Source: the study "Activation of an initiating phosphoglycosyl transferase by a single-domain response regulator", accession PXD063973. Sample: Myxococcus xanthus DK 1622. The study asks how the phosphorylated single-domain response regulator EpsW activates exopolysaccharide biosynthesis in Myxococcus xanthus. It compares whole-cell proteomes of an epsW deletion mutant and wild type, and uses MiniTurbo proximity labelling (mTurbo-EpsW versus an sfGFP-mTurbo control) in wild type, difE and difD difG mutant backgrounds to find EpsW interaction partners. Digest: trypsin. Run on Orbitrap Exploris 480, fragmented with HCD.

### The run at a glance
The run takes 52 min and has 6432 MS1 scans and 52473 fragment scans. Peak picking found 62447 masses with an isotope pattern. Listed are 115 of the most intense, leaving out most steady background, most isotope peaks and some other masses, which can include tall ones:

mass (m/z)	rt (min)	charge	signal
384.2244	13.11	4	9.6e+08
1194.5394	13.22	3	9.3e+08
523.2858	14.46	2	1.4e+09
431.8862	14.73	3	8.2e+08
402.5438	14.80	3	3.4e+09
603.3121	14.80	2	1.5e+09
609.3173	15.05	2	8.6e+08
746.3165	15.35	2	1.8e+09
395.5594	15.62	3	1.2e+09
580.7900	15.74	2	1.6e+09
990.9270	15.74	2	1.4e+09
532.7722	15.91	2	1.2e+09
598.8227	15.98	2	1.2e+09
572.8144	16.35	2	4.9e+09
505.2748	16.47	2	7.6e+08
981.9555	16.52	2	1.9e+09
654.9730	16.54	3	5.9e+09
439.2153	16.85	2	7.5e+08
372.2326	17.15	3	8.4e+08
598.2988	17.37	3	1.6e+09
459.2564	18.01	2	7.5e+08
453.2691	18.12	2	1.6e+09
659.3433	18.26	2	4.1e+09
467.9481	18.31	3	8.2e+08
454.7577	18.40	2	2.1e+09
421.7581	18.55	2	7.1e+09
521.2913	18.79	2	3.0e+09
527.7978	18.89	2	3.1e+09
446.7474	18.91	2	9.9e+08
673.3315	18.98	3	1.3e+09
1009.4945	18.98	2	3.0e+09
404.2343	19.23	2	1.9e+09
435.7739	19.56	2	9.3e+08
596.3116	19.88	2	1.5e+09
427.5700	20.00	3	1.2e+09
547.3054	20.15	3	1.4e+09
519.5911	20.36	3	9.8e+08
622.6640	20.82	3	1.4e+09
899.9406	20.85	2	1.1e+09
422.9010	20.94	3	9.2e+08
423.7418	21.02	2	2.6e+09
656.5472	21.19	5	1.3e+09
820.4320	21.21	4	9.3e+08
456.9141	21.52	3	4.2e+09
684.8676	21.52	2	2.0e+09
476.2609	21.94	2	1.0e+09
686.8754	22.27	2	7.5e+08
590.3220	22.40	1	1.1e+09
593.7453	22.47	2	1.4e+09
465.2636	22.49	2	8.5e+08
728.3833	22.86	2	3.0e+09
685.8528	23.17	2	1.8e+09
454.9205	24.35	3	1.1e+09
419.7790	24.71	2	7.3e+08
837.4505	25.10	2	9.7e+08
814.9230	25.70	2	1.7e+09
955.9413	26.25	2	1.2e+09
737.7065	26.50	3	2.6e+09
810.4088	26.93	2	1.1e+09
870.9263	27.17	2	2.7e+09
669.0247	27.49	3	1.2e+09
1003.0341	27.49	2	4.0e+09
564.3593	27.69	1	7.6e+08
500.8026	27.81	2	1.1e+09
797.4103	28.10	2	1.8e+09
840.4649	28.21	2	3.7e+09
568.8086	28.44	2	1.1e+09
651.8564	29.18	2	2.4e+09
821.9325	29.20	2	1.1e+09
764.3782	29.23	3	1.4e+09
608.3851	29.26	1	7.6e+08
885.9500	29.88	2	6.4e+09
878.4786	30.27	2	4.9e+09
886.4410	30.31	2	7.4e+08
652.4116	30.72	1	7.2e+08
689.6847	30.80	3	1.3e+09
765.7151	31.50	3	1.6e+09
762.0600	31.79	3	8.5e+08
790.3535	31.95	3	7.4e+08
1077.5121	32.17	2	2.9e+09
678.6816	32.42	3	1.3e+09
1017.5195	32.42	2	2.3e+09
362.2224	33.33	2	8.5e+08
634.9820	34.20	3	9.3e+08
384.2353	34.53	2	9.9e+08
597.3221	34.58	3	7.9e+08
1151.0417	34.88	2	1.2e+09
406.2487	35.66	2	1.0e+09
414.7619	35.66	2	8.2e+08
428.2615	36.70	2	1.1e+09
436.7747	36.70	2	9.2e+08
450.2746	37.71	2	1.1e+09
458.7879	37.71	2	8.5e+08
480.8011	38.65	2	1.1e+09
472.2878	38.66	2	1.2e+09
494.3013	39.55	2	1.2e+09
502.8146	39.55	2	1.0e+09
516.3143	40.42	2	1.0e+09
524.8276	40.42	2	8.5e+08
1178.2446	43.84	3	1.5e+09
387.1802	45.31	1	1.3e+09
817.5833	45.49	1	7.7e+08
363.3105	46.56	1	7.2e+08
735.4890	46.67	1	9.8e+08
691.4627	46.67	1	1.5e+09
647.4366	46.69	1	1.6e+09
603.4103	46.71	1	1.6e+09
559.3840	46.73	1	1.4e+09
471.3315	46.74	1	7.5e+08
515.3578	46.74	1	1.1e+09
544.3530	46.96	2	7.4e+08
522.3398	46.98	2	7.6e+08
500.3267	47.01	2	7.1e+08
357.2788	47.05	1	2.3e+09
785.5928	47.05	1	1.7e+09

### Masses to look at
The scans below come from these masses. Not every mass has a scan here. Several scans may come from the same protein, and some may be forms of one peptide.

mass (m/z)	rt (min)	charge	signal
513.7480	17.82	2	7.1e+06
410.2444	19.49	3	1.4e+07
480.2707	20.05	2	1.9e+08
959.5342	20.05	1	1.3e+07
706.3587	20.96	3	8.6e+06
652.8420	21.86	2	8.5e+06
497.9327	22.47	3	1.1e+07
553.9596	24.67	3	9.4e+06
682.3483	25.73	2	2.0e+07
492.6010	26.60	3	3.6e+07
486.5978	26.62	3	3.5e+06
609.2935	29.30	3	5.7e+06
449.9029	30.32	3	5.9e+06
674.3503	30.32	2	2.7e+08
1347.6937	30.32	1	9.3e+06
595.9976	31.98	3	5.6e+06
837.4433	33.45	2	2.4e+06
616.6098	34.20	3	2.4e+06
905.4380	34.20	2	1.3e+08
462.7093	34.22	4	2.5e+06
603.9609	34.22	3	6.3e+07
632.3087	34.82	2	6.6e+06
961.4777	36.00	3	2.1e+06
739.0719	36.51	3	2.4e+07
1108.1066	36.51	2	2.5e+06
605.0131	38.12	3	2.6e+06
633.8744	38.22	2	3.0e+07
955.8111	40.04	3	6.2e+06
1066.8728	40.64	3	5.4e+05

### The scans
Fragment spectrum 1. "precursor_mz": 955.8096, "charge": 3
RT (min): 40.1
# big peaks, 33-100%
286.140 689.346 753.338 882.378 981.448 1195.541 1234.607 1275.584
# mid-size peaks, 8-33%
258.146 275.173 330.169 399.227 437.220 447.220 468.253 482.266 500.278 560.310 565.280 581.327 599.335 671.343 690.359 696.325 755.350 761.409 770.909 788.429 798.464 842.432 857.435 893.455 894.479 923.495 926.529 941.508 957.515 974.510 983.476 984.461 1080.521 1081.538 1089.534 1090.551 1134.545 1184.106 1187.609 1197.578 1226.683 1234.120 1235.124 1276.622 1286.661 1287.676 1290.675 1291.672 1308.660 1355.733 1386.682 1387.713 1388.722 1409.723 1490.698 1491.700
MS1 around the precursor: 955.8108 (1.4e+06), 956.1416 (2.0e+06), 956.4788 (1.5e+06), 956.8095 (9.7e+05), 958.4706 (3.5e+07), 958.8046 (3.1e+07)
Fragment annotation: y(3) +FDR 437.220; y(4) +Q 565.280; y(5) +M 696.325; y(6) +G 753.338; y(7) +E 882.378; y(8) +V 981.448; y(9) +V 1080.521; y(10) +D 1195.541; y(11) +L 1308.660; y(22)^2+ 1234.120; y(23)^2+ +I 1290.675; b(3) +EGV 286.140; b(4) +I 399.227; b(5) +T 500.278; b(6) +V 599.335; b(8) +EE 857.435; b(12) 1226.683; b(13) +E 1355.733; b(17)^2+ 893.455; b(5)-H2O 482.266; b(6)-H2O 581.327; b(15)-NH3^2+ 770.909; a(3) 258.146; internal-TVE 330.169
Match: EGVITVEEAKGLETTLDVVEGMQFDR
Probability: 0.99
Protein: Chaperonin GroEL 2 (groEL2, Q1D2S1) (or a close relative)
Likely also present: AQLDLEATVYEAASQGEDWVELGDQK (3+, m/z 955.79): y(2) 275.173; y(4) 447.220; y(5) 560.310; y(6) 689.346; b(8) 842.432; y(9) 1089.534

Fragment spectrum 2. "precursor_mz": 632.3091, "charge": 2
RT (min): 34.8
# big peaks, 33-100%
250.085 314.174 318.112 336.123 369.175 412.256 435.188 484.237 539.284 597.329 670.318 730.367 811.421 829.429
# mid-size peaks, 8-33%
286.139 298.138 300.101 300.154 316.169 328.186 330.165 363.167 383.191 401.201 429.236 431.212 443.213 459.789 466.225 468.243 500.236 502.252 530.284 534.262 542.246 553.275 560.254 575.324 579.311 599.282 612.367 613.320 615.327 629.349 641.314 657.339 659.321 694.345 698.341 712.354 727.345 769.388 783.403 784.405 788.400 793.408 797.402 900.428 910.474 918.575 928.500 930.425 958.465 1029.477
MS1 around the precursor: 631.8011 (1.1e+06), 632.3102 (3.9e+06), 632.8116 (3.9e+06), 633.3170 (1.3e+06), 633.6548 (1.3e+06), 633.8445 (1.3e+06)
Fragment annotation: y(3) +EGM 336.123; y(4) +V 435.188; y(5) +V 534.262; b(3) +GLE 300.154; b(4) +T 401.201; b(5) +T 502.252; b(6) +L 615.327; b(7) +D 730.367; b(8) +V 829.429; b(9) +V 928.500; y(3)-H2O 318.112; b(4)-H2O 383.191; b(5)-H2O 484.237; b(6)-H2O 597.329; b(7)-H2O 712.354; b(8)-H2O 811.421; b(9)-H2O 910.474; internal-VEG 286.139; internal-DVV 314.174; internal-LDV 328.186; internal-TLD 330.165; internal-TLDV 429.236; internal-TTLD 431.212; internal-DVVE 443.213
Match: GLETTLDVVEGM
Probability: 0.99
Protein: Chaperonin GroEL 2 (groEL2, Q1D2S1) (or a close relative)

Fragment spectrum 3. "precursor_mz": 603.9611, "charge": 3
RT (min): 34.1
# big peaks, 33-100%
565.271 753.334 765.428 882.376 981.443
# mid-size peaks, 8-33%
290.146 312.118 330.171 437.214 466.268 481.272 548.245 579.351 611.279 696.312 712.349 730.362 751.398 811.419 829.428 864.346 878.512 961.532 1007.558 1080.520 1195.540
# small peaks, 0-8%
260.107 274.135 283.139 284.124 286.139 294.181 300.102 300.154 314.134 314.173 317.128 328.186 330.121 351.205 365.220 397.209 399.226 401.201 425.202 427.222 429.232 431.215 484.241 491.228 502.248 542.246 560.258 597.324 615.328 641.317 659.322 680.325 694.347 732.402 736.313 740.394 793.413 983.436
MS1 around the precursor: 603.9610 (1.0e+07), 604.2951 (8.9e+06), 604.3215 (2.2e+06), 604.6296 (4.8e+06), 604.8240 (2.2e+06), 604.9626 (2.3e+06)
Compared with scan 2, the neutral mass is about 546.26 Da heavier. Shared peaks include scan 2's b(3), b(4), b(5), b(6), b(7) and b(8). Shifted by that mass: that scan's y(3) to 882.376 (y(7) here), y(4) to 981.443 (y(8) here), y(5) to 1080.520 (y(9) here).
Fragment annotation: y(2) +DR 290.146; y(3) +F 437.214; y(4) +Q 565.271; y(4)^2+ 283.139; y(5) +M 696.312; y(6) +G 753.334; y(7) +E 882.376; y(8) +V 981.443; y(8)^2+ 491.228; y(9) +V 1080.520; y(10) +D 1195.540; b(3) +GLE 300.154; b(4) +T 401.201; b(5) +T 502.248; b(6) +L 615.328; b(7) +D 730.362; b(8) +V 829.428; y(4)-NH3 548.245; y(4)-H2O^2+ 274.135; y(6)-NH3 736.313; b(5)-H2O 484.241; b(6)-H2O 597.324; b(7)-H2O 712.349; b(8)-H2O 811.419; internal-MQ 260.107; internal-VEG 286.139; internal-DVV 314.173; internal-GMQ 317.128; internal-LDV 328.186; internal-TLDV 429.232; internal-TTLD 431.215
Match: GLETTLDVVEGMQFDR
Probability: 0.99
Protein: Chaperonin GroEL 2 (groEL2, Q1D2S1) (or a close relative)
Likely also present: EAELWLTAFK (2+, m/z 604.32): y(2) 294.181; y(3) 365.220; y(4) 466.268; y(5) 579.351; y(6) 765.428; y(7) 878.512; y(8) 1007.558

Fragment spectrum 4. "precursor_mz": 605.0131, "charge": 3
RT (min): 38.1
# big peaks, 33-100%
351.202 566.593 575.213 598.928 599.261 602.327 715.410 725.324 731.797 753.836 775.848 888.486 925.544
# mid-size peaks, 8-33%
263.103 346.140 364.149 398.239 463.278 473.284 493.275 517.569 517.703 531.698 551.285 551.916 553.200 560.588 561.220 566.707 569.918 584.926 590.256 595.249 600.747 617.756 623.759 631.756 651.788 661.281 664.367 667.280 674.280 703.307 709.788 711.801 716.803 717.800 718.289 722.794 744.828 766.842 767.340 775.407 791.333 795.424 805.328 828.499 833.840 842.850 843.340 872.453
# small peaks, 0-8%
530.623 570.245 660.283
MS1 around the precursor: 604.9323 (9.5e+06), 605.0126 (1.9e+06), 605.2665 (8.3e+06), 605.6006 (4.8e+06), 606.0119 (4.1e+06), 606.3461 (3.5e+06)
Fragment annotation: y(4) 473.284; y(5) +E 602.327; y(6) +L 715.410; y(7) +I 828.499; y(8) +P 925.544; y(8)^2+ 463.278; b(7) 775.407; b(8) +L 888.486; b(9)^2+ +P 493.275
Match: ISSMKDLLPILEQVAR
Probability: 0.90
Protein: Chaperonin GroEL 2 (groEL2, Q1D2S1)

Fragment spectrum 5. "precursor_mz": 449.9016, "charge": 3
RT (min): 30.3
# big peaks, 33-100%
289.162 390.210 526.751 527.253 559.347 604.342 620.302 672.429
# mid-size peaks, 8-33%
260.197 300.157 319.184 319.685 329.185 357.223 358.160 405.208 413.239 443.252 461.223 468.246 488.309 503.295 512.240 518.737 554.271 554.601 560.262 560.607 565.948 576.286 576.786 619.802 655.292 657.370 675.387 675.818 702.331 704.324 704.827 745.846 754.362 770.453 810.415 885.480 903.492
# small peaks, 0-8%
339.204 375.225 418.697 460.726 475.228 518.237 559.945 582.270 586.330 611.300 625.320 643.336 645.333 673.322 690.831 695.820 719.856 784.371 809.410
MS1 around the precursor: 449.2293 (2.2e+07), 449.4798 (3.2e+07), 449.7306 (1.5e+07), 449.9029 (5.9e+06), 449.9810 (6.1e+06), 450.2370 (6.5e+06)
Fragment annotation: y(3) +GGR 289.162; y(4) +T 390.210; y(5) +L 503.295; y(6) +T 604.342; y(7) +A 675.387; y(9) +DI 903.492; b(6) 673.322; y(6)-H2O 586.330; y(7)-H2O 657.370; y(7)-H2O^2+ 329.185; y(8)-H2O 770.453; y(9)-H2O 885.480; a(6) 645.333; internal-DIA 300.157; internal-LED 358.160
Match: AMLEDIATLTGGR
Probability: 0.99
Protein: Chaperonin GroEL 2 (groEL2, Q1D2S1)
Likely also present: DILALDLK (2+, m/z 450.77): y(2) 260.197; y(3) 375.225; b(4) 413.239; y(4) 488.309; y(5) 559.347; y(6) 672.429

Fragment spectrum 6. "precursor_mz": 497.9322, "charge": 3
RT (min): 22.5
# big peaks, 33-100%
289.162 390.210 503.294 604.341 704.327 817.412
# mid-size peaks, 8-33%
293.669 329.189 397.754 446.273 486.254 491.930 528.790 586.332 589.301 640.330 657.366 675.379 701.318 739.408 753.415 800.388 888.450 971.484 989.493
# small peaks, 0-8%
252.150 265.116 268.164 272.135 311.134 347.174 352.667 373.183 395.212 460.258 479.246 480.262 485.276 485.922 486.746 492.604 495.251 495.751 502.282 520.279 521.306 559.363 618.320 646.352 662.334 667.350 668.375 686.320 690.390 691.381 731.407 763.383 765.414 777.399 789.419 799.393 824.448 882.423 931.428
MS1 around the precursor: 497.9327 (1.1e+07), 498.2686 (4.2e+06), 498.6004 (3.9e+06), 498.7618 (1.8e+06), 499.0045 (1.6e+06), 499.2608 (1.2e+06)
Relative to scan 5, this peptide measures about 144.09 Da heavier. Shared peaks include scan 5's y(3), y(4), y(5), y(6) and y(7). Moved by the same mass: that scan's b(6) to 817.412 (b(7) here).
Fragment annotation: y(3) +GGR 289.162; y(4) +T 390.210; y(5) +L 503.294; y(5)^2+ 252.150; y(6) +T 604.341; y(7) +A 675.379; b(3) +KAM[Oxidation] 347.174; b(4) +L 460.258; b(5) +E 589.301; b(6) +D 704.327; b(6)^2+ 352.667; b(7) +I 817.412; b(8) +A 888.450; b(9) +T 989.493; b(9)^2+ 495.251; y(3)-NH3 272.135; y(4)-NH3 373.183; y(6)-H2O 586.332; y(6)-H2O^2+ 293.669; y(7)-H2O 657.366; y(7)-H2O^2+ 329.189; b(6)-CH4SO 640.330; b(6)-H2O 686.320; b(7)-CH4SO 753.415; b(7)-H2O 799.393; b(7)-NH3 800.388; b(8)-CH4SO 824.448; b(9)-H2O 971.484; a(7) 789.419; precursor-H2O^3+ 491.930; b(9)^2+ iso1 495.751
Match: KAM[Oxidation]LEDIATLTGGR
Probability: 0.99
Protein: Chaperonin GroEL 2 (groEL2, Q1D2S1)

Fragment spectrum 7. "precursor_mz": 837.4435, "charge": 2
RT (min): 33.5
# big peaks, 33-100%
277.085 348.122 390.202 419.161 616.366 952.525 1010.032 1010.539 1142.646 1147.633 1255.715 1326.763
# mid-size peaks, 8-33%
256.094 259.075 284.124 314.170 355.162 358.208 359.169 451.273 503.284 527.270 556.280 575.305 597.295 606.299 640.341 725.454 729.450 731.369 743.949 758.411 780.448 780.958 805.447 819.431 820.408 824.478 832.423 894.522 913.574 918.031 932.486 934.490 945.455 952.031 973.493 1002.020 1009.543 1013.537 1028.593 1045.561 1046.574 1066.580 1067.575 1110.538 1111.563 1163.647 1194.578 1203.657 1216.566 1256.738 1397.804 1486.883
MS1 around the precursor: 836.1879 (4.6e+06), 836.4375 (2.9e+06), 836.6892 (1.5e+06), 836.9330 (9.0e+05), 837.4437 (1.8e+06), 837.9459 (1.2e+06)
Fragment annotation: y(3) +NEK 390.202; y(4) +I 503.284; y(5) +L 616.366; y(6) +I 729.450; y(8) +AL 913.574; y(9) +D 1028.593; y(10) +N 1142.646; y(11) +L 1255.715; y(12) +A 1326.763; y(13) +A 1397.804; b(2) +M[Oxidation]E 277.085; b(3) +A 348.122; b(4) +A 419.161; b(2)-H2O 259.075; b(3)-CH4SO 284.124; b(4)-CH4SO 355.162; precursor-CH4SO^2+ 805.447
Match: M[Oxidation]EAALNDALILINEK
Probability: 0.99
Protein: Chaperonin GroEL 2 (groEL2, Q1D2S1)

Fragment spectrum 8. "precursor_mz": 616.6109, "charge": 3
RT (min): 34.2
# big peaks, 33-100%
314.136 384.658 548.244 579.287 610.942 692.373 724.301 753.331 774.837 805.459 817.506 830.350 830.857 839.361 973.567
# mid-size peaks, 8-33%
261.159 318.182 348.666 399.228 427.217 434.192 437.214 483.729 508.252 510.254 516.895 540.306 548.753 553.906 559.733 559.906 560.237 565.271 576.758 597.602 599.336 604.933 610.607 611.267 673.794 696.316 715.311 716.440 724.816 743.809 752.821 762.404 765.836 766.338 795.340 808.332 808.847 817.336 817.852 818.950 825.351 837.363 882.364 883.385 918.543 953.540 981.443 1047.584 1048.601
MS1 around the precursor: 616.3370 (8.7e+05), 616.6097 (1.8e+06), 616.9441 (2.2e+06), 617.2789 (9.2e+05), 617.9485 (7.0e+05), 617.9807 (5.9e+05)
Against scan 3, the neutral mass is about 37.95 Da heavier. Shared peaks include that scan's y(3), y(4), y(5), y(6), y(7) and y(8).
Fragment annotation: y(3) +FDR 437.214; y(4) +Q 565.271; y(5) +M 696.316; y(5)^2+ 348.666; y(6) +G 753.331; y(7) +E 882.364; y(8) +V 981.443; y(11)^2+ +LD[Cation:Ca]V 673.794; y(12)^2+ +T 724.301; y(13)^2+ +T 774.837; y(13)^3+ 516.895; y(14)^2+ +E 839.361; y(14)^3+ 559.906; y(15)^3+ +L 597.602; y(4)-NH3 548.244; y(12)-H2O^2+ 715.311; y(13)-H2O^2+ 765.836; y(13)-NH3^2+ 766.338; y(14)-H2O^2+ 830.350; y(14)-NH3^2+ 830.857; precursor-H2O^3+ 610.607; precursor-NH3^3+ 610.942; y(14)^3+ iso1 560.237
Match: GLETTLDVVEGMQFDR plus a calcium ion in place of two protons (+37.947 Da), site not determined
Probability: 0.90
Protein: Chaperonin GroEL 2 (groEL2, Q1D2S1) (or a close relative)

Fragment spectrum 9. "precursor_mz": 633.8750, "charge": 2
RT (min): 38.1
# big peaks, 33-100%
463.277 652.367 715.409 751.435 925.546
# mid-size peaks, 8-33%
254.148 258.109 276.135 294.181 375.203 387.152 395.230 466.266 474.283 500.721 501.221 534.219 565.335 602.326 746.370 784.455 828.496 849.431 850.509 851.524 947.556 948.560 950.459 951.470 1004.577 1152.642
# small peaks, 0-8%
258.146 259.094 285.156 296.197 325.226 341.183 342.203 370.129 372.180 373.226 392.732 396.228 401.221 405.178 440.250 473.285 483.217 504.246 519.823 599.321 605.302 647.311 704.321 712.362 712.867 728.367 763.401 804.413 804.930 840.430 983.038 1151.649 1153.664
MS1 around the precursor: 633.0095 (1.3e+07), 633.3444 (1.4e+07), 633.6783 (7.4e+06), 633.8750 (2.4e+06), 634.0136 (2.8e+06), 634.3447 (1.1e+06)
Compared with scan 4, this peptide measures about 546.28 Da lighter. The peaks in common include that scan's y(4), y(5), y(6), y(7), y(8) and y(8)^2+. Shifted by that mass: scan 4's b(8) to 342.203 (b(3) here).
Fragment annotation: y(4) 473.285; y(5) +E 602.326; y(6) +L 715.409; y(7) +I 828.496; y(8) +P 925.546; y(8)^2+ 463.277; y(9)^2+ +L 519.823; b(3) +DLL 342.203; b(9)-NH3 1004.577
Match: DLLPILEQVAR
Probability: 0.98
Protein: Chaperonin GroEL 2 (groEL2, Q1D2S1)
Likely also present: VFQEEIFGPVVSVATFK (3+, m/z 633.01): y(2) 294.181; b(3) 375.203; y(3) 395.230; y(4) 466.266; b(4) 504.246; y(5) 565.335; y(6) 652.367; b(6) 746.370; y(7) 751.435; y(8) 850.509; y(9) 947.556; b(8) 950.459; y(11) 1151.649

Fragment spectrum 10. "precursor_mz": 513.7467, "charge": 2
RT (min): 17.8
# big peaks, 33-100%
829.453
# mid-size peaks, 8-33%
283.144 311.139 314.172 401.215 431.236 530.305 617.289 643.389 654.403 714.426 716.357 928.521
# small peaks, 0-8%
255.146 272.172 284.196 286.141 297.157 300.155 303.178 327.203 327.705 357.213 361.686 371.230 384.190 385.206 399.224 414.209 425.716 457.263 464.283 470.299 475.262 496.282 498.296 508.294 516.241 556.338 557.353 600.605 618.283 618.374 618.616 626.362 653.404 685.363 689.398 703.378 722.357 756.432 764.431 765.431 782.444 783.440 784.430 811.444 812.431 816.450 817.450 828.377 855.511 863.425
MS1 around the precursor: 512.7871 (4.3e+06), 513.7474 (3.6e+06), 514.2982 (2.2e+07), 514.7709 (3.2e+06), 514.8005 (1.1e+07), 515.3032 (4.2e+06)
Fragment annotation: y(3) +PER 401.215; y(4) +D 516.241; y(5) +T 617.289; y(6) +V 716.357; y(7) +F 863.425; b(2) +YF 311.139; y(3)-NH3 384.190; a(2) 283.144
Match: YFVTDPER
Probability: 0.98
Protein: Chaperonin GroEL 2 (groEL2, Q1D2S1)

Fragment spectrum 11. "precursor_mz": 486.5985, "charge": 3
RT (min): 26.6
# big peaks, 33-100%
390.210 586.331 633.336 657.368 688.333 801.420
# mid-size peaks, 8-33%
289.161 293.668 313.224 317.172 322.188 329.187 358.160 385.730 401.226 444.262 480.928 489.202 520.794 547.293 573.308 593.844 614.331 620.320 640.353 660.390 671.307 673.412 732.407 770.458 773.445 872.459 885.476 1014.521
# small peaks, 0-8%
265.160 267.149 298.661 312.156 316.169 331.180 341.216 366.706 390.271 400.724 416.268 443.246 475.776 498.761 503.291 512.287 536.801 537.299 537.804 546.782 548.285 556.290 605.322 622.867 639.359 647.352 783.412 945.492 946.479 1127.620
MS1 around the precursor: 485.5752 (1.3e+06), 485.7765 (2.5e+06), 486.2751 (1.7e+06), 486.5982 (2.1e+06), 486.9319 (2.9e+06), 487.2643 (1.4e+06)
Relative to scan 6, this peptide measures about 34.00 Da lighter. Recurring here: scan 6's y(3), y(4) and y(5).
Fragment annotation: y(3) +GGR 289.161; y(4) +T 390.210; y(5) +L 503.291; y(6) +T[Dehydrated] 586.331; y(6)^2+ 293.668; y(7) +A 657.368; y(7)^2+ 329.187; y(8) +I 770.458; y(8)^2+ 385.730; y(9) +D 885.476; y(9)^2+ 443.246; y(10) +E 1014.521; y(11) +L 1127.620; b(3) +KAM 331.180; b(4) +L 444.262; b(5) +E 573.308; b(6) +D 688.333; b(7) +I 801.420; b(8) +A 872.459; y(7)-H2O 639.359; y(10)-H2O^2+ 498.761; b(5)-NH3 556.290; b(6)-NH3 671.307; b(7)-H2O 783.412; b(12)-NH3^2+ 605.322; b(13)-H2O^2+ 633.336; a(4) 416.268; precursor-NH3^3+ 480.928; internal-AML 316.169; internal-LED 358.160; internal-MLED 489.202
Match: KAMLEDIAT[Dehydrated]LTGGR
Probability: 0.90
Protein: Chaperonin GroEL 2 (groEL2, Q1D2S1)

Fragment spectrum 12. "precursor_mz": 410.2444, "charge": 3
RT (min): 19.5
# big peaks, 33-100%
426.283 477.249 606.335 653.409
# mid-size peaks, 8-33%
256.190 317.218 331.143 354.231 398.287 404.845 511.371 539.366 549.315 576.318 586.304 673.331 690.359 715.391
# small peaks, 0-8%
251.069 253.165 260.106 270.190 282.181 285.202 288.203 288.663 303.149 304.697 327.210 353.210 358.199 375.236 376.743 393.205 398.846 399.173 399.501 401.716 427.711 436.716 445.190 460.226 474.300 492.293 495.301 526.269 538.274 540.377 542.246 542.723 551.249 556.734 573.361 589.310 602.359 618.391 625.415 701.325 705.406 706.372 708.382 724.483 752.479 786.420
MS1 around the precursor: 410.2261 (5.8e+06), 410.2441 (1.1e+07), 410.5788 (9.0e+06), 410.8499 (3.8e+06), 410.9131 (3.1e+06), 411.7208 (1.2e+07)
Fragment annotation: y(3) +AVK 317.218; y(4) +C[Carbamidomethyl] 477.249; y(5) +V 576.318; y(5)^2+ 288.663; y(6) +N 690.359; b(2) +IR 270.190; b(3) +G 327.210; b(4) +V 426.283; b(5) +L 539.366; b(6) +N 653.409; b(7) +V 752.479; b(7)^2+ 376.743; y(4)-NH3 460.226; y(6)-NH3 673.331; y(7)-NH3 786.420; b(2)-NH3 253.165; a(4) 398.287; a(5) 511.371; a(6) 625.415; a(7) 724.483; internal-VC[Carbamidomethyl] 260.106; internal-VC[Carbamidomethyl]A 331.143; internal-NVC[Carbamidomethyl]A 445.190
Match: IRGVLNVC[Carbamidomethyl]AVK
Probability: 0.99
Protein: Chaperonin GroEL 2 (groEL2, Q1D2S1) (or a close relative)

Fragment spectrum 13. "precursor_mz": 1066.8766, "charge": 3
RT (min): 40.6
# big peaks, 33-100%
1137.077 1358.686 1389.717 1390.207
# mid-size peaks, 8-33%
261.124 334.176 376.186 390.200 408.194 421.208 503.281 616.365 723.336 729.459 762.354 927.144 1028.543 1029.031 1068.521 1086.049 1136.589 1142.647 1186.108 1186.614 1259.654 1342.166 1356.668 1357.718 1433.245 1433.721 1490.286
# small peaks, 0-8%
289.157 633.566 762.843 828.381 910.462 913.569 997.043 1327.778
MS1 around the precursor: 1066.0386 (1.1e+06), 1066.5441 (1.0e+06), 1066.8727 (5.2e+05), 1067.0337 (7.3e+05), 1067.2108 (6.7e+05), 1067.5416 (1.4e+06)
Relative to scan 7, the neutral mass is about 1524.74 Da heavier. Shared peaks include scan 7's y(3), y(4), y(5), y(6), y(8) and y(10).
Fragment annotation: y(3) +NEK 390.200; y(4) +I 503.281; y(5) +L 616.365; y(6) +I 729.459; y(8) +AL 913.569; y(10) +ND 1142.647; y(18)^2+ 1028.543; y(19)^2+ +D 1086.049; y(20)^2+ +T 1136.589; y(21)^2+ +V 1186.108; y(22)^2+ +F 1259.654; y(24)^2+ +PY 1389.717; y(25)^2+ +S 1433.245; b(3) +GYL 334.176; b(4) +S 421.208; b(7) +PYF 828.381; internal-PYF 408.194; internal-PYFVTD 723.336; y(21)^2+ iso1 1186.614; y(24)^2+ iso1 1390.207
Match: GYLSPYFVTDPERM[Oxidation]EAALNDALILINEK
Probability: 0.90
Protein: Chaperonin GroEL 2 (groEL2, Q1D2S1)

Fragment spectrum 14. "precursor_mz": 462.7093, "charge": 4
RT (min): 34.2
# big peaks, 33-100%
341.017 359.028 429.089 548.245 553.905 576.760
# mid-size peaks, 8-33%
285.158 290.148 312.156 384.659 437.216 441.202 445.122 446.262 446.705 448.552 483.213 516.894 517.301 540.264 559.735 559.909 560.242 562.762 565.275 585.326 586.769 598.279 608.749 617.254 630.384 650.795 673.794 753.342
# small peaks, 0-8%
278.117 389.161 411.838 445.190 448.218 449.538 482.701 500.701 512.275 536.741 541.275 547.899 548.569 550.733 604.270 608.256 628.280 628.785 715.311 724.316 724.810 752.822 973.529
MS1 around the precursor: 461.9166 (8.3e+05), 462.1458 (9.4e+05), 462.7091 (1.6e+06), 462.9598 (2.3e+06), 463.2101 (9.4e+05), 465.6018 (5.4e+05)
The same neutral mass as scan 8, at another charge and at about the same time. A modification may sit on another residue here, which would move the fragments between the two sites. Shared peaks include that scan's y(3), y(4), y(6), y(11)^2+ and y(12)^2+.
Fragment annotation: y(2) +DR 290.148; y(3) +F 437.216; y(4) +Q 565.275; y(6) +GM 753.342; y(9)^2+ +VVE[Cation:Ca] 559.735; y(10)^2+ +D 617.254; y(11)^2+ +L 673.794; y(12)^2+ +T 724.316; y(4)-NH3 548.245; y(9)-H2O^2+ 550.733; y(12)-H2O^2+ 715.311
Match: GLETTLDVVEGMQFDR + a calcium ion in place of two protons (+37.947 Da) (site open)
Probability: 0.90
Protein: Chaperonin GroEL 2 (groEL2, Q1D2S1) (or a close relative)

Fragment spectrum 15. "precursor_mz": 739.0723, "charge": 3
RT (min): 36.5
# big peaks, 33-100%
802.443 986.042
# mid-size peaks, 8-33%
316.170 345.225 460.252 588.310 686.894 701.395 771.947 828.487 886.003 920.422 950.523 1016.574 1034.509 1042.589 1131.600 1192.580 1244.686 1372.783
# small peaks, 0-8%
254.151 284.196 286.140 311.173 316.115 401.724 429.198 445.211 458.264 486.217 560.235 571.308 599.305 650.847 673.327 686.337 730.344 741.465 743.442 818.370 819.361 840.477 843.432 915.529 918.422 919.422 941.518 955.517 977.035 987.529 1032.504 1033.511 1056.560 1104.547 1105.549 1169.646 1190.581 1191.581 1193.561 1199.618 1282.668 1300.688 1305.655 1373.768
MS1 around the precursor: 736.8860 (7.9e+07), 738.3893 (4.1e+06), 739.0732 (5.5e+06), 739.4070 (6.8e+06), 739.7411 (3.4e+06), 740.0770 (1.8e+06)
Fragment annotation: y(3) +LGR 345.225; y(4) +D 460.252; y(5) +Q 588.310; y(6) +L 701.395; y(7) +T 802.443; y(7)^2+ 401.724; y(8) +I 915.529; y(8)^2+ 458.264; y(9) +T 1016.574; y(10) +D 1131.600; y(11) +L 1244.686; y(12) +K 1372.783; y(12)^2+ 686.894; y(13)^2+ +I 743.442; y(14)^2+ +G 771.947; y(15)^2+ +L 828.487; y(16)^2+ +D 886.003; y(17)^2+ +E 950.523; y(18)^2+ +A 986.042; y(19)^2+ +I 1042.589; b(3) +MIA 316.170; b(4) +E 445.211; b(5) +D 560.235; b(6) +L 673.327; b(7) +G 730.344; b(8) +I 843.432; b(12) 1300.688; b(12)^2+ 650.847; y(17)-H2O^2+ 941.518; y(18)-H2O^2+ 977.035; b(12)-H2O 1282.668; internal-LGI 284.196; internal-DLG 286.140; internal-AED 316.115; internal-IAED 429.198
Match: MIAEDLGIKLDTITLQDLGR
Probability: 0.99
Protein: Chaperonin GroEL 2 (groEL2, Q1D2S1)

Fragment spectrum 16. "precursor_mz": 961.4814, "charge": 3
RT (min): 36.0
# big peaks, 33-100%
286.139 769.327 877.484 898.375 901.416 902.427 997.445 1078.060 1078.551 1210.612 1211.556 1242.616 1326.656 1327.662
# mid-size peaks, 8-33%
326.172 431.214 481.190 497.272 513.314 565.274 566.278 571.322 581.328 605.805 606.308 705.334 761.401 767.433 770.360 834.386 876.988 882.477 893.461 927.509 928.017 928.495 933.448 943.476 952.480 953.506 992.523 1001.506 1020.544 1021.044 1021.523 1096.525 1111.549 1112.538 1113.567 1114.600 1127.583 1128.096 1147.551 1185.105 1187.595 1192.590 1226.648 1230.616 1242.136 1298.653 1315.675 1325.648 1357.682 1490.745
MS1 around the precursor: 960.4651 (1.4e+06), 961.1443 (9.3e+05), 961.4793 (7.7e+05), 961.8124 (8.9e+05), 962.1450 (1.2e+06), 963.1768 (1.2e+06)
Fragment annotation: y(4) 565.274; y(6) +GM[Oxidation] 769.327; y(7) +E 898.375; y(8) +V 997.445; y(9) +V 1096.525; y(10) +D 1211.556; y(23)^2+ 1298.653; b(3) +EGV 286.139; b(11) 1113.567; b(12) +L 1226.648; b(17)^2+ 893.461; b(19)^2+ +VV 992.523; y(6)-CH4SO 705.334; y(8)-CH4SO 933.448; b(6)-H2O 581.328; internal-TTLD 431.214; y(4) iso1 566.278
Match: EGVITVEEAKGLETTLDVVEGM[Oxidation]QFDR via the M+1 peak
Probability: 0.90
Protein: Chaperonin GroEL 2 (groEL2, Q1D2S1) (or a close relative)

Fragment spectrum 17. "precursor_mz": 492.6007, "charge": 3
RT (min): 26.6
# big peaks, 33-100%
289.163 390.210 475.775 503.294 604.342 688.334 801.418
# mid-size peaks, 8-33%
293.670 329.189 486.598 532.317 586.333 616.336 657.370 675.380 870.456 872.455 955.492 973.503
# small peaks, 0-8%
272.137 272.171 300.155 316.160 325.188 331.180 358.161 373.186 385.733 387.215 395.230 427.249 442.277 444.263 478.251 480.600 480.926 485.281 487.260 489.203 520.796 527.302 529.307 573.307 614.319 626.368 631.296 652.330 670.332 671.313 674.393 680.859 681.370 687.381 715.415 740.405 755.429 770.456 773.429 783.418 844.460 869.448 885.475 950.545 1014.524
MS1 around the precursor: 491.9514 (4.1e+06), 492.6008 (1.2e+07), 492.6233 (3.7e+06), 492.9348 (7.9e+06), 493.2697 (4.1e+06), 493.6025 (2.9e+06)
Against scan 6, the neutral mass is about 15.99 Da lighter. Recurring here: that scan's y(3), y(4), y(5), y(6) and y(7). Moved by the same mass: that scan's b(3) to 331.180, b(4) to 444.263, b(5) to 573.307, b(6) to 688.334, b(7) to 801.418.
Fragment annotation: y(3) +GGR 289.163; y(4) +T 390.210; y(5) +L 503.294; y(6) +T 604.342; y(7) +A 675.380; b(3) +KAM 331.180; b(4) +L 444.263; b(5) +E 573.307; b(6) +D 688.334; b(7) +I 801.418; b(8) +A 872.455; b(9) +T 973.503; b(9)^2+ 487.260; y(3)-NH3 272.137; y(4)-NH3 373.186; y(5)-H2O 485.281; y(6)-H2O 586.333; y(6)-H2O^2+ 293.670; y(7)-H2O 657.370; y(7)-H2O^2+ 329.189; y(8)-H2O 770.456; y(8)-H2O^2+ 385.733; y(9)-H2O 885.475; y(10)-H2O 1014.524; b(6)-NH3 671.313; b(9)-H2O 955.492; b(9)-H2O^2+ 478.251; b(12)-NH3^2+ 614.319; a(8) 844.460; precursor-H2O^3+ 486.598; internal-DIA 300.155; internal-LED 358.161; internal-MLED 489.203
Match: KAMLEDIATLTGGR
Probability: 0.99
Protein: Chaperonin GroEL 2 (groEL2, Q1D2S1)

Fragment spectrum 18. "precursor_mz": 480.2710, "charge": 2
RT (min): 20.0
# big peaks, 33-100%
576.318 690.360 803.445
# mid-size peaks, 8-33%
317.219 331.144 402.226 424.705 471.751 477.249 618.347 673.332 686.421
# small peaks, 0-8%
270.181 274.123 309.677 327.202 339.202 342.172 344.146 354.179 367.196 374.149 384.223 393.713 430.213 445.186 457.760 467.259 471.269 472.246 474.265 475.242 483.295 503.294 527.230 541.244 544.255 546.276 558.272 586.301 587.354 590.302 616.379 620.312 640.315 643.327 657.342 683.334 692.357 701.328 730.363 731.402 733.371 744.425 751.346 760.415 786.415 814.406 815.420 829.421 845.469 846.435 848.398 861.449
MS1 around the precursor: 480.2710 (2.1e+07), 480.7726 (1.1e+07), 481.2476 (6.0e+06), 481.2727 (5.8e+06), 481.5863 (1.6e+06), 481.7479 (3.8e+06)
Relative to scan 12, the neutral mass is about 269.18 Da lighter. The peaks in common include that scan's y(3), y(4), y(5) and y(6). Shifted by that mass: scan 12's b(5) to 270.181 (b(3) here), b(6) to 384.223 (b(4) here), b(7) to 483.295 (b(5) here).
Fragment annotation: y(3) +AVK 317.219; y(4) +C[Carbamidomethyl] 477.249; y(5) +V 576.318; y(6) +N 690.360; y(7) +L 803.445; y(7)^2+ 402.226; b(3) +GVL 270.181; b(4) +N 384.223; b(5) +V 483.295; b(6) +C[Carbamidomethyl] 643.327; y(6)-NH3 673.332; y(7)-NH3 786.415; y(7)-NH3^2+ 393.713; b(4)-NH3 367.196; precursor-H2O^2+ 471.269; internal-VLN 327.202; internal-VC[Carbamidomethyl]A 331.144; internal-NVC[Carbamidomethyl] 374.149; internal-VC[Carbamidomethyl]AV 430.213; internal-NVC[Carbamidomethyl]A 445.186
Match: GVLNVC[Carbamidomethyl]AVK
Probability: 0.99
Protein: Chaperonin GroEL 2 (groEL2, Q1D2S1) (or a close relative)

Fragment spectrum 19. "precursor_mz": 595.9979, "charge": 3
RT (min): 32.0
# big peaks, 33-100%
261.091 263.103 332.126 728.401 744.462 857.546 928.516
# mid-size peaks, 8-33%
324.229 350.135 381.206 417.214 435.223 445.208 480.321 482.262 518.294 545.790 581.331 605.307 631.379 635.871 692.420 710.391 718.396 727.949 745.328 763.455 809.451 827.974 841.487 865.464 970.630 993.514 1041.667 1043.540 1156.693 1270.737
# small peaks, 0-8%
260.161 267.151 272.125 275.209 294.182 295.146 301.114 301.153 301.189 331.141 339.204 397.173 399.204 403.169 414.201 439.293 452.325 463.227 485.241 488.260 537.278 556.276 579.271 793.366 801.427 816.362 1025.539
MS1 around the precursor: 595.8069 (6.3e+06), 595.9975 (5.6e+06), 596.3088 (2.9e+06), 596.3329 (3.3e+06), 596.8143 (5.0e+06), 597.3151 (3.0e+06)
Fragment annotation: y(2) +KK 275.209; y(4) +NE 518.294; y(5) +I 631.379; y(6) +L 744.462; y(7) +I 857.546; y(8) +L 970.630; y(9) +A 1041.667; y(10) +D 1156.693; y(11) +N 1270.737; y(11)^2+ 635.871; y(12)^2+ +L 692.420; y(14)^2+ +AA 763.455; y(15)^2+ +E 827.974; b(2) +ME 261.091; b(3) +A 332.126; b(4) +A 403.169; b(7) +LND 745.328; b(8) +A 816.362; internal-EAA 272.125; internal-NDA 301.114; internal-ALND 414.201
Match: MEAALNDALILINEKK
Probability: 0.99
Protein: Chaperonin GroEL 2 (groEL2, Q1D2S1)

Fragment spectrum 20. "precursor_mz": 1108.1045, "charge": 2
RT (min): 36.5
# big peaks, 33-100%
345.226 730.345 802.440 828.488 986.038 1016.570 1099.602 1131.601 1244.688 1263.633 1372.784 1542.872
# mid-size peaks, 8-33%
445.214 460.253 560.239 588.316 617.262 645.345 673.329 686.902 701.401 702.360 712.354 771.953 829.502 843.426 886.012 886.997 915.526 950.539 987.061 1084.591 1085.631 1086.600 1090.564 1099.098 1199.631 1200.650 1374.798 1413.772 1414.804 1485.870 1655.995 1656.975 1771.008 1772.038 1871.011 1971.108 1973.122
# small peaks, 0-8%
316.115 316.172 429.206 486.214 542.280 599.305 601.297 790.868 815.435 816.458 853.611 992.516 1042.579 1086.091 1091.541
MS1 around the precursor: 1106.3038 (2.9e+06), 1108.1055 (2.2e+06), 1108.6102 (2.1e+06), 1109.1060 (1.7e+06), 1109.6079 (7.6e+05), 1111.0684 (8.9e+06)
The same neutral mass as scan 15, in a different charge state and at about the same time. The peaks in common include scan 15's y(12), y(12)^2+, y(14)^2+, y(15)^2+, y(16)^2+, y(17)^2+, y(18)^2+ and y(19)^2+.
Fragment annotation: y(3) +LGR 345.226; y(4) +D 460.253; y(5) +Q 588.316; y(6) +L 701.401; y(7) +T 802.440; y(8) +I 915.526; y(9) +T 1016.570; y(10) +D 1131.601; y(11) +L 1244.688; y(12) +K 1372.784; y(12)^2+ 686.902; y(13) +I 1485.870; y(14) +G 1542.872; y(14)^2+ 771.953; y(15) +L 1655.995; y(15)^2+ 828.488; y(16) +D 1771.008; y(16)^2+ 886.012; y(17)^2+ +E 950.539; y(18) +A 1971.108; y(18)^2+ 986.038; y(19)^2+ +I 1042.579; b(3) +MIA 316.172; b(4) +E 445.214; b(5) +D 560.239; b(6) +L 673.329; b(7) +G 730.345; b(8) +I 843.426; b(10) +KL 1084.591; b(11) +D 1199.631; b(13) +TI 1413.772; b(17) 1871.011; a(8) 815.435; precursor-H2O^2+ 1099.098; precursor-NH3^2+ 1099.602; internal-AED 316.115
Match: MIAEDLGIKLDTITLQDLGR
Probability: 0.99
Protein: Chaperonin GroEL 2 (groEL2, Q1D2S1)

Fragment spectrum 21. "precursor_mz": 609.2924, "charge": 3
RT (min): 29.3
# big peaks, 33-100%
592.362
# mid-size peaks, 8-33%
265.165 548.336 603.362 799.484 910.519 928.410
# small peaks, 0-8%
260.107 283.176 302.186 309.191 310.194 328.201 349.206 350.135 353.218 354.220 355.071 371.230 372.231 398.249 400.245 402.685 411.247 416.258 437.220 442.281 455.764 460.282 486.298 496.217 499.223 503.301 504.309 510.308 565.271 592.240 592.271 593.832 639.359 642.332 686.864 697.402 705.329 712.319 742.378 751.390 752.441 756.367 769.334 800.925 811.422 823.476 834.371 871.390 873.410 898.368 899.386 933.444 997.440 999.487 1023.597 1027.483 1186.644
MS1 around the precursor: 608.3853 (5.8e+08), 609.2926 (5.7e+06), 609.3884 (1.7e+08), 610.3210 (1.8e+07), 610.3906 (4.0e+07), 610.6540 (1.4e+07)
Relative to scan 3, the neutral mass is about 15.99 Da heavier. Shared peaks include that scan's y(3) and y(4). Shifted by that mass, divided by the ion's charge: scan 3's y(5) to 712.319, y(6) to 769.334, y(7) to 898.368, y(8) to 997.440, y(8)^2+ to 499.223.
Fragment annotation: y(3) +FDR 437.220; y(4) +Q 565.271; y(5) +M[Oxidation] 712.319; y(6) +G 769.334; y(7) +E 898.368; y(8) +V 997.440; y(8)^2+ 499.223; y(6)-CH4SO 705.329; y(7)-CH4SO 834.371; y(8)-CH4SO 933.444; b(8)-H2O 811.422
Match: GLETTLDVVEGM[Oxidation]QFDR
Probability: 0.90
Protein: Chaperonin GroEL 2 (groEL2, Q1D2S1) (or a close relative)

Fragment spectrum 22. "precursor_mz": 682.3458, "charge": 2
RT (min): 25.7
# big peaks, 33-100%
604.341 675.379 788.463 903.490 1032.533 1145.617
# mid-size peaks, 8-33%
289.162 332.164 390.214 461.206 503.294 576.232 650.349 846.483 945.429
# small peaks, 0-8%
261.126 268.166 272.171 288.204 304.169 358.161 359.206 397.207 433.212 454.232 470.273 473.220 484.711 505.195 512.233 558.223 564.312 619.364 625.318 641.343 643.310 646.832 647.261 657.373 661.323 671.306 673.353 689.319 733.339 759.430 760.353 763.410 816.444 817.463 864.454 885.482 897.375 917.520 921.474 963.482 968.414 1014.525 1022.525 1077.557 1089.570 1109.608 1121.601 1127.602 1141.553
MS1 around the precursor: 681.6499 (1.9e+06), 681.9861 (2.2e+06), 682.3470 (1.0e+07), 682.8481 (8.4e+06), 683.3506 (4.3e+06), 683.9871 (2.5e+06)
Compared with scan 5, the neutral mass is about 15.99 Da heavier. Shared peaks include that scan's y(3), y(4), y(5), y(6), y(7) and y(9). Shifted by that mass: scan 5's b(6) to 689.319.
Fragment annotation: y(3) +GGR 289.162; y(4) +T 390.214; y(5) +L 503.294; y(6) +T 604.341; y(7) +A 675.379; y(8) +I 788.463; y(9) +D 903.490; y(10) +E 1032.533; y(11) +L 1145.617; y(12)^2+ +M[Oxidation] 646.832; b(3) +AM[Oxidation]L 332.164; b(4) +E 461.206; b(5) +D 576.232; b(6) +I 689.319; b(7) +A 760.353; y(7)-H2O 657.373; y(9)-H2O 885.482; y(10)-H2O 1014.525; y(11)-H2O 1127.602; y(11)-H2O^2+ 564.312; b(3)-CH4SO 268.166; b(4)-CH4SO 397.207; b(5)-CH4SO 512.233; b(5)-H2O 558.223; b(6)-CH4SO 625.318; b(6)-H2O 671.306; a(3) 304.169; a(4) 433.212; a(6) 661.323; precursor-CH4SO^2+ 650.349; internal-M[Oxidation]L 261.126; internal-LED 358.161; internal-M[Oxidation]LED 505.195
Match: AM[Oxidation]LEDIATLTGGR
Probability: 0.99
Protein: Chaperonin GroEL 2 (groEL2, Q1D2S1)
Likely also present: ELVGTTAQLEFR (2+, m/z 682.37): y(6) 763.410; y(7) 864.454; y(9) 1022.525; y(10) 1121.601

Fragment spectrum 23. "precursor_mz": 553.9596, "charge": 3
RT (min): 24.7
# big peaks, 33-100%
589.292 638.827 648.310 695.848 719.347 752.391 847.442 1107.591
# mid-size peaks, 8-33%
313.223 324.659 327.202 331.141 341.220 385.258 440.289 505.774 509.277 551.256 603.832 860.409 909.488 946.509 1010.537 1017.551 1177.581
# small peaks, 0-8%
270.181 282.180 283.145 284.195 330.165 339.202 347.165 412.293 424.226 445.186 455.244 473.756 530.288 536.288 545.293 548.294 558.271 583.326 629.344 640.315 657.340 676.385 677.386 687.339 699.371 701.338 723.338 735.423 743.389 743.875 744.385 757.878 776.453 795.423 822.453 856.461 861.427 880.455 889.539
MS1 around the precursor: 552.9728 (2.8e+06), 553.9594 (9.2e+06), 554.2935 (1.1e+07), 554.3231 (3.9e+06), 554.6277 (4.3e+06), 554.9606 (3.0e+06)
Against scan 18, this peptide measures about 700.33 Da heavier. Recurring here: that scan's b(3). Moved by the same mass, divided by the ion's charge: scan 18's y(3) to 1017.551 (y(10) here), y(4) to 1177.581 (y(11) here), y(7)^2+ to 752.391 (y(14)^2+ here).
Fragment annotation: y(3) +GDR 347.165; y(5) +GF 551.256; y(6) +P 648.310; y(6)^2+ 324.659; y(7) +A 719.347; y(8) +K 847.442; y(8)^2+ 424.226; y(9) +V 946.509; y(9)^2+ 473.756; y(10) +A 1017.551; y(10)^2+ 509.277; y(11) +C[Carbamidomethyl] 1177.581; y(11)^2+ 589.292; y(12)^2+ +V 638.827; y(13)^2+ +N 695.848; y(14)^2+ +L 752.391; b(3) +GVL 270.181; y(7)-H2O 701.338; y(13)-NH3^2+ 687.339; y(14)-NH3^2+ 743.875; b(8)-H2O 795.423; internal-VLN 327.202; internal-VC[Carbamidomethyl]A 331.141; internal-NVC[Carbamidomethyl]A 445.186
Match: GVLNVC[Carbamidomethyl]AVKAPGFGDR
Probability: 0.99
Protein: Chaperonin GroEL 2 (groEL2, Q1D2S1) (or a close relative)
Likely also present: IGGILVPTSSGGHVPLR (3+, m/z 553.99): b(4) 341.220; y(3) 385.258; y(7) 735.423; y(8) 822.453; y(9) 909.488; y(10) 1010.537; y(11) 1107.591

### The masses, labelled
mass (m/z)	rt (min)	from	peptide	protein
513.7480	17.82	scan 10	YFVTDPER	groEL2
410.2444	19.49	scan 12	IRGVLNVC[Carbamidomethyl]AVK	groEL2 (or a close relative)
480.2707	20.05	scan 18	GVLNVC[Carbamidomethyl]AVK	groEL2 (or a close relative)
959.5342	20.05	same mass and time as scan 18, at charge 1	GVLNVC[Carbamidomethyl]AVK	groEL2 (or a close relative)
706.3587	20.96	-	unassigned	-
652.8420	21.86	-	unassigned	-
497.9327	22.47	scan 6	KAM[Oxidation]LEDIATLTGGR	groEL2
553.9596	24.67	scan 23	GVLNVC[Carbamidomethyl]AVKAPGFGDR	groEL2 (or a close relative)
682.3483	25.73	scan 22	AM[Oxidation]LEDIATLTGGR	groEL2
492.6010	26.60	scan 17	KAMLEDIATLTGGR	groEL2
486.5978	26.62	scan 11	KAMLEDIAT[Dehydrated]LTGGR	groEL2
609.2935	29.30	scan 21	GLETTLDVVEGM[Oxidation]QFDR	groEL2 (or a close relative)
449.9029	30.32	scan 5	AMLEDIATLTGGR	groEL2
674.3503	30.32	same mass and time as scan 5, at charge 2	AMLEDIATLTGGR	groEL2
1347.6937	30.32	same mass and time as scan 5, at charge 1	AMLEDIATLTGGR	groEL2
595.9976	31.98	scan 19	MEAALNDALILINEKK	groEL2
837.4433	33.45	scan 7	M[Oxidation]EAALNDALILINEK	groEL2
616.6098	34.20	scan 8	GLETTLDVVEGMQFDR and a calcium ion in place of two protons (+37.947 Da), position not fixed by the fragments	groEL2 (or a close relative)
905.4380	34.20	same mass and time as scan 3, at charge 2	GLETTLDVVEGMQFDR	groEL2 (or a close relative)
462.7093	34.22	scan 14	GLETTLDVVEGMQFDR + a calcium ion in place of two protons (+37.947 Da) (site open)	groEL2 (or a close relative)
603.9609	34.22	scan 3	GLETTLDVVEGMQFDR	groEL2 (or a close relative)
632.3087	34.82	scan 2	GLETTLDVVEGM	groEL2 (or a close relative)
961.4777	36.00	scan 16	EGVITVEEAKGLETTLDVVEGM[Oxidation]QFDR via the M+1 peak	groEL2 (or a close relative)
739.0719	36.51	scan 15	MIAEDLGIKLDTITLQDLGR	groEL2
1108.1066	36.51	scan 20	MIAEDLGIKLDTITLQDLGR	groEL2
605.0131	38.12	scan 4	ISSMKDLLPILEQVAR	groEL2
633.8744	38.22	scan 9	DLLPILEQVAR	groEL2
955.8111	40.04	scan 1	EGVITVEEAKGLETTLDVVEGMQFDR	groEL2 (or a close relative)
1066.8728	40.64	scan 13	GYLSPYFVTDPERM[Oxidation]EAALNDALILINEK	groEL2

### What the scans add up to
- Scans 1, 2, 3, 4, 5, 6, 7, 8, 9, 10, 11, 12, 13, 14, 15, 16, 17, 18, 19, 20, 21, 22 and 23: 15 peptides of Chaperonin GroEL 2 (groEL2, Q1D2S1). These scans cover residues 171-241, 266-283 and 285-318 of its 549 residues. 6 of the peptides could also come from a close relative.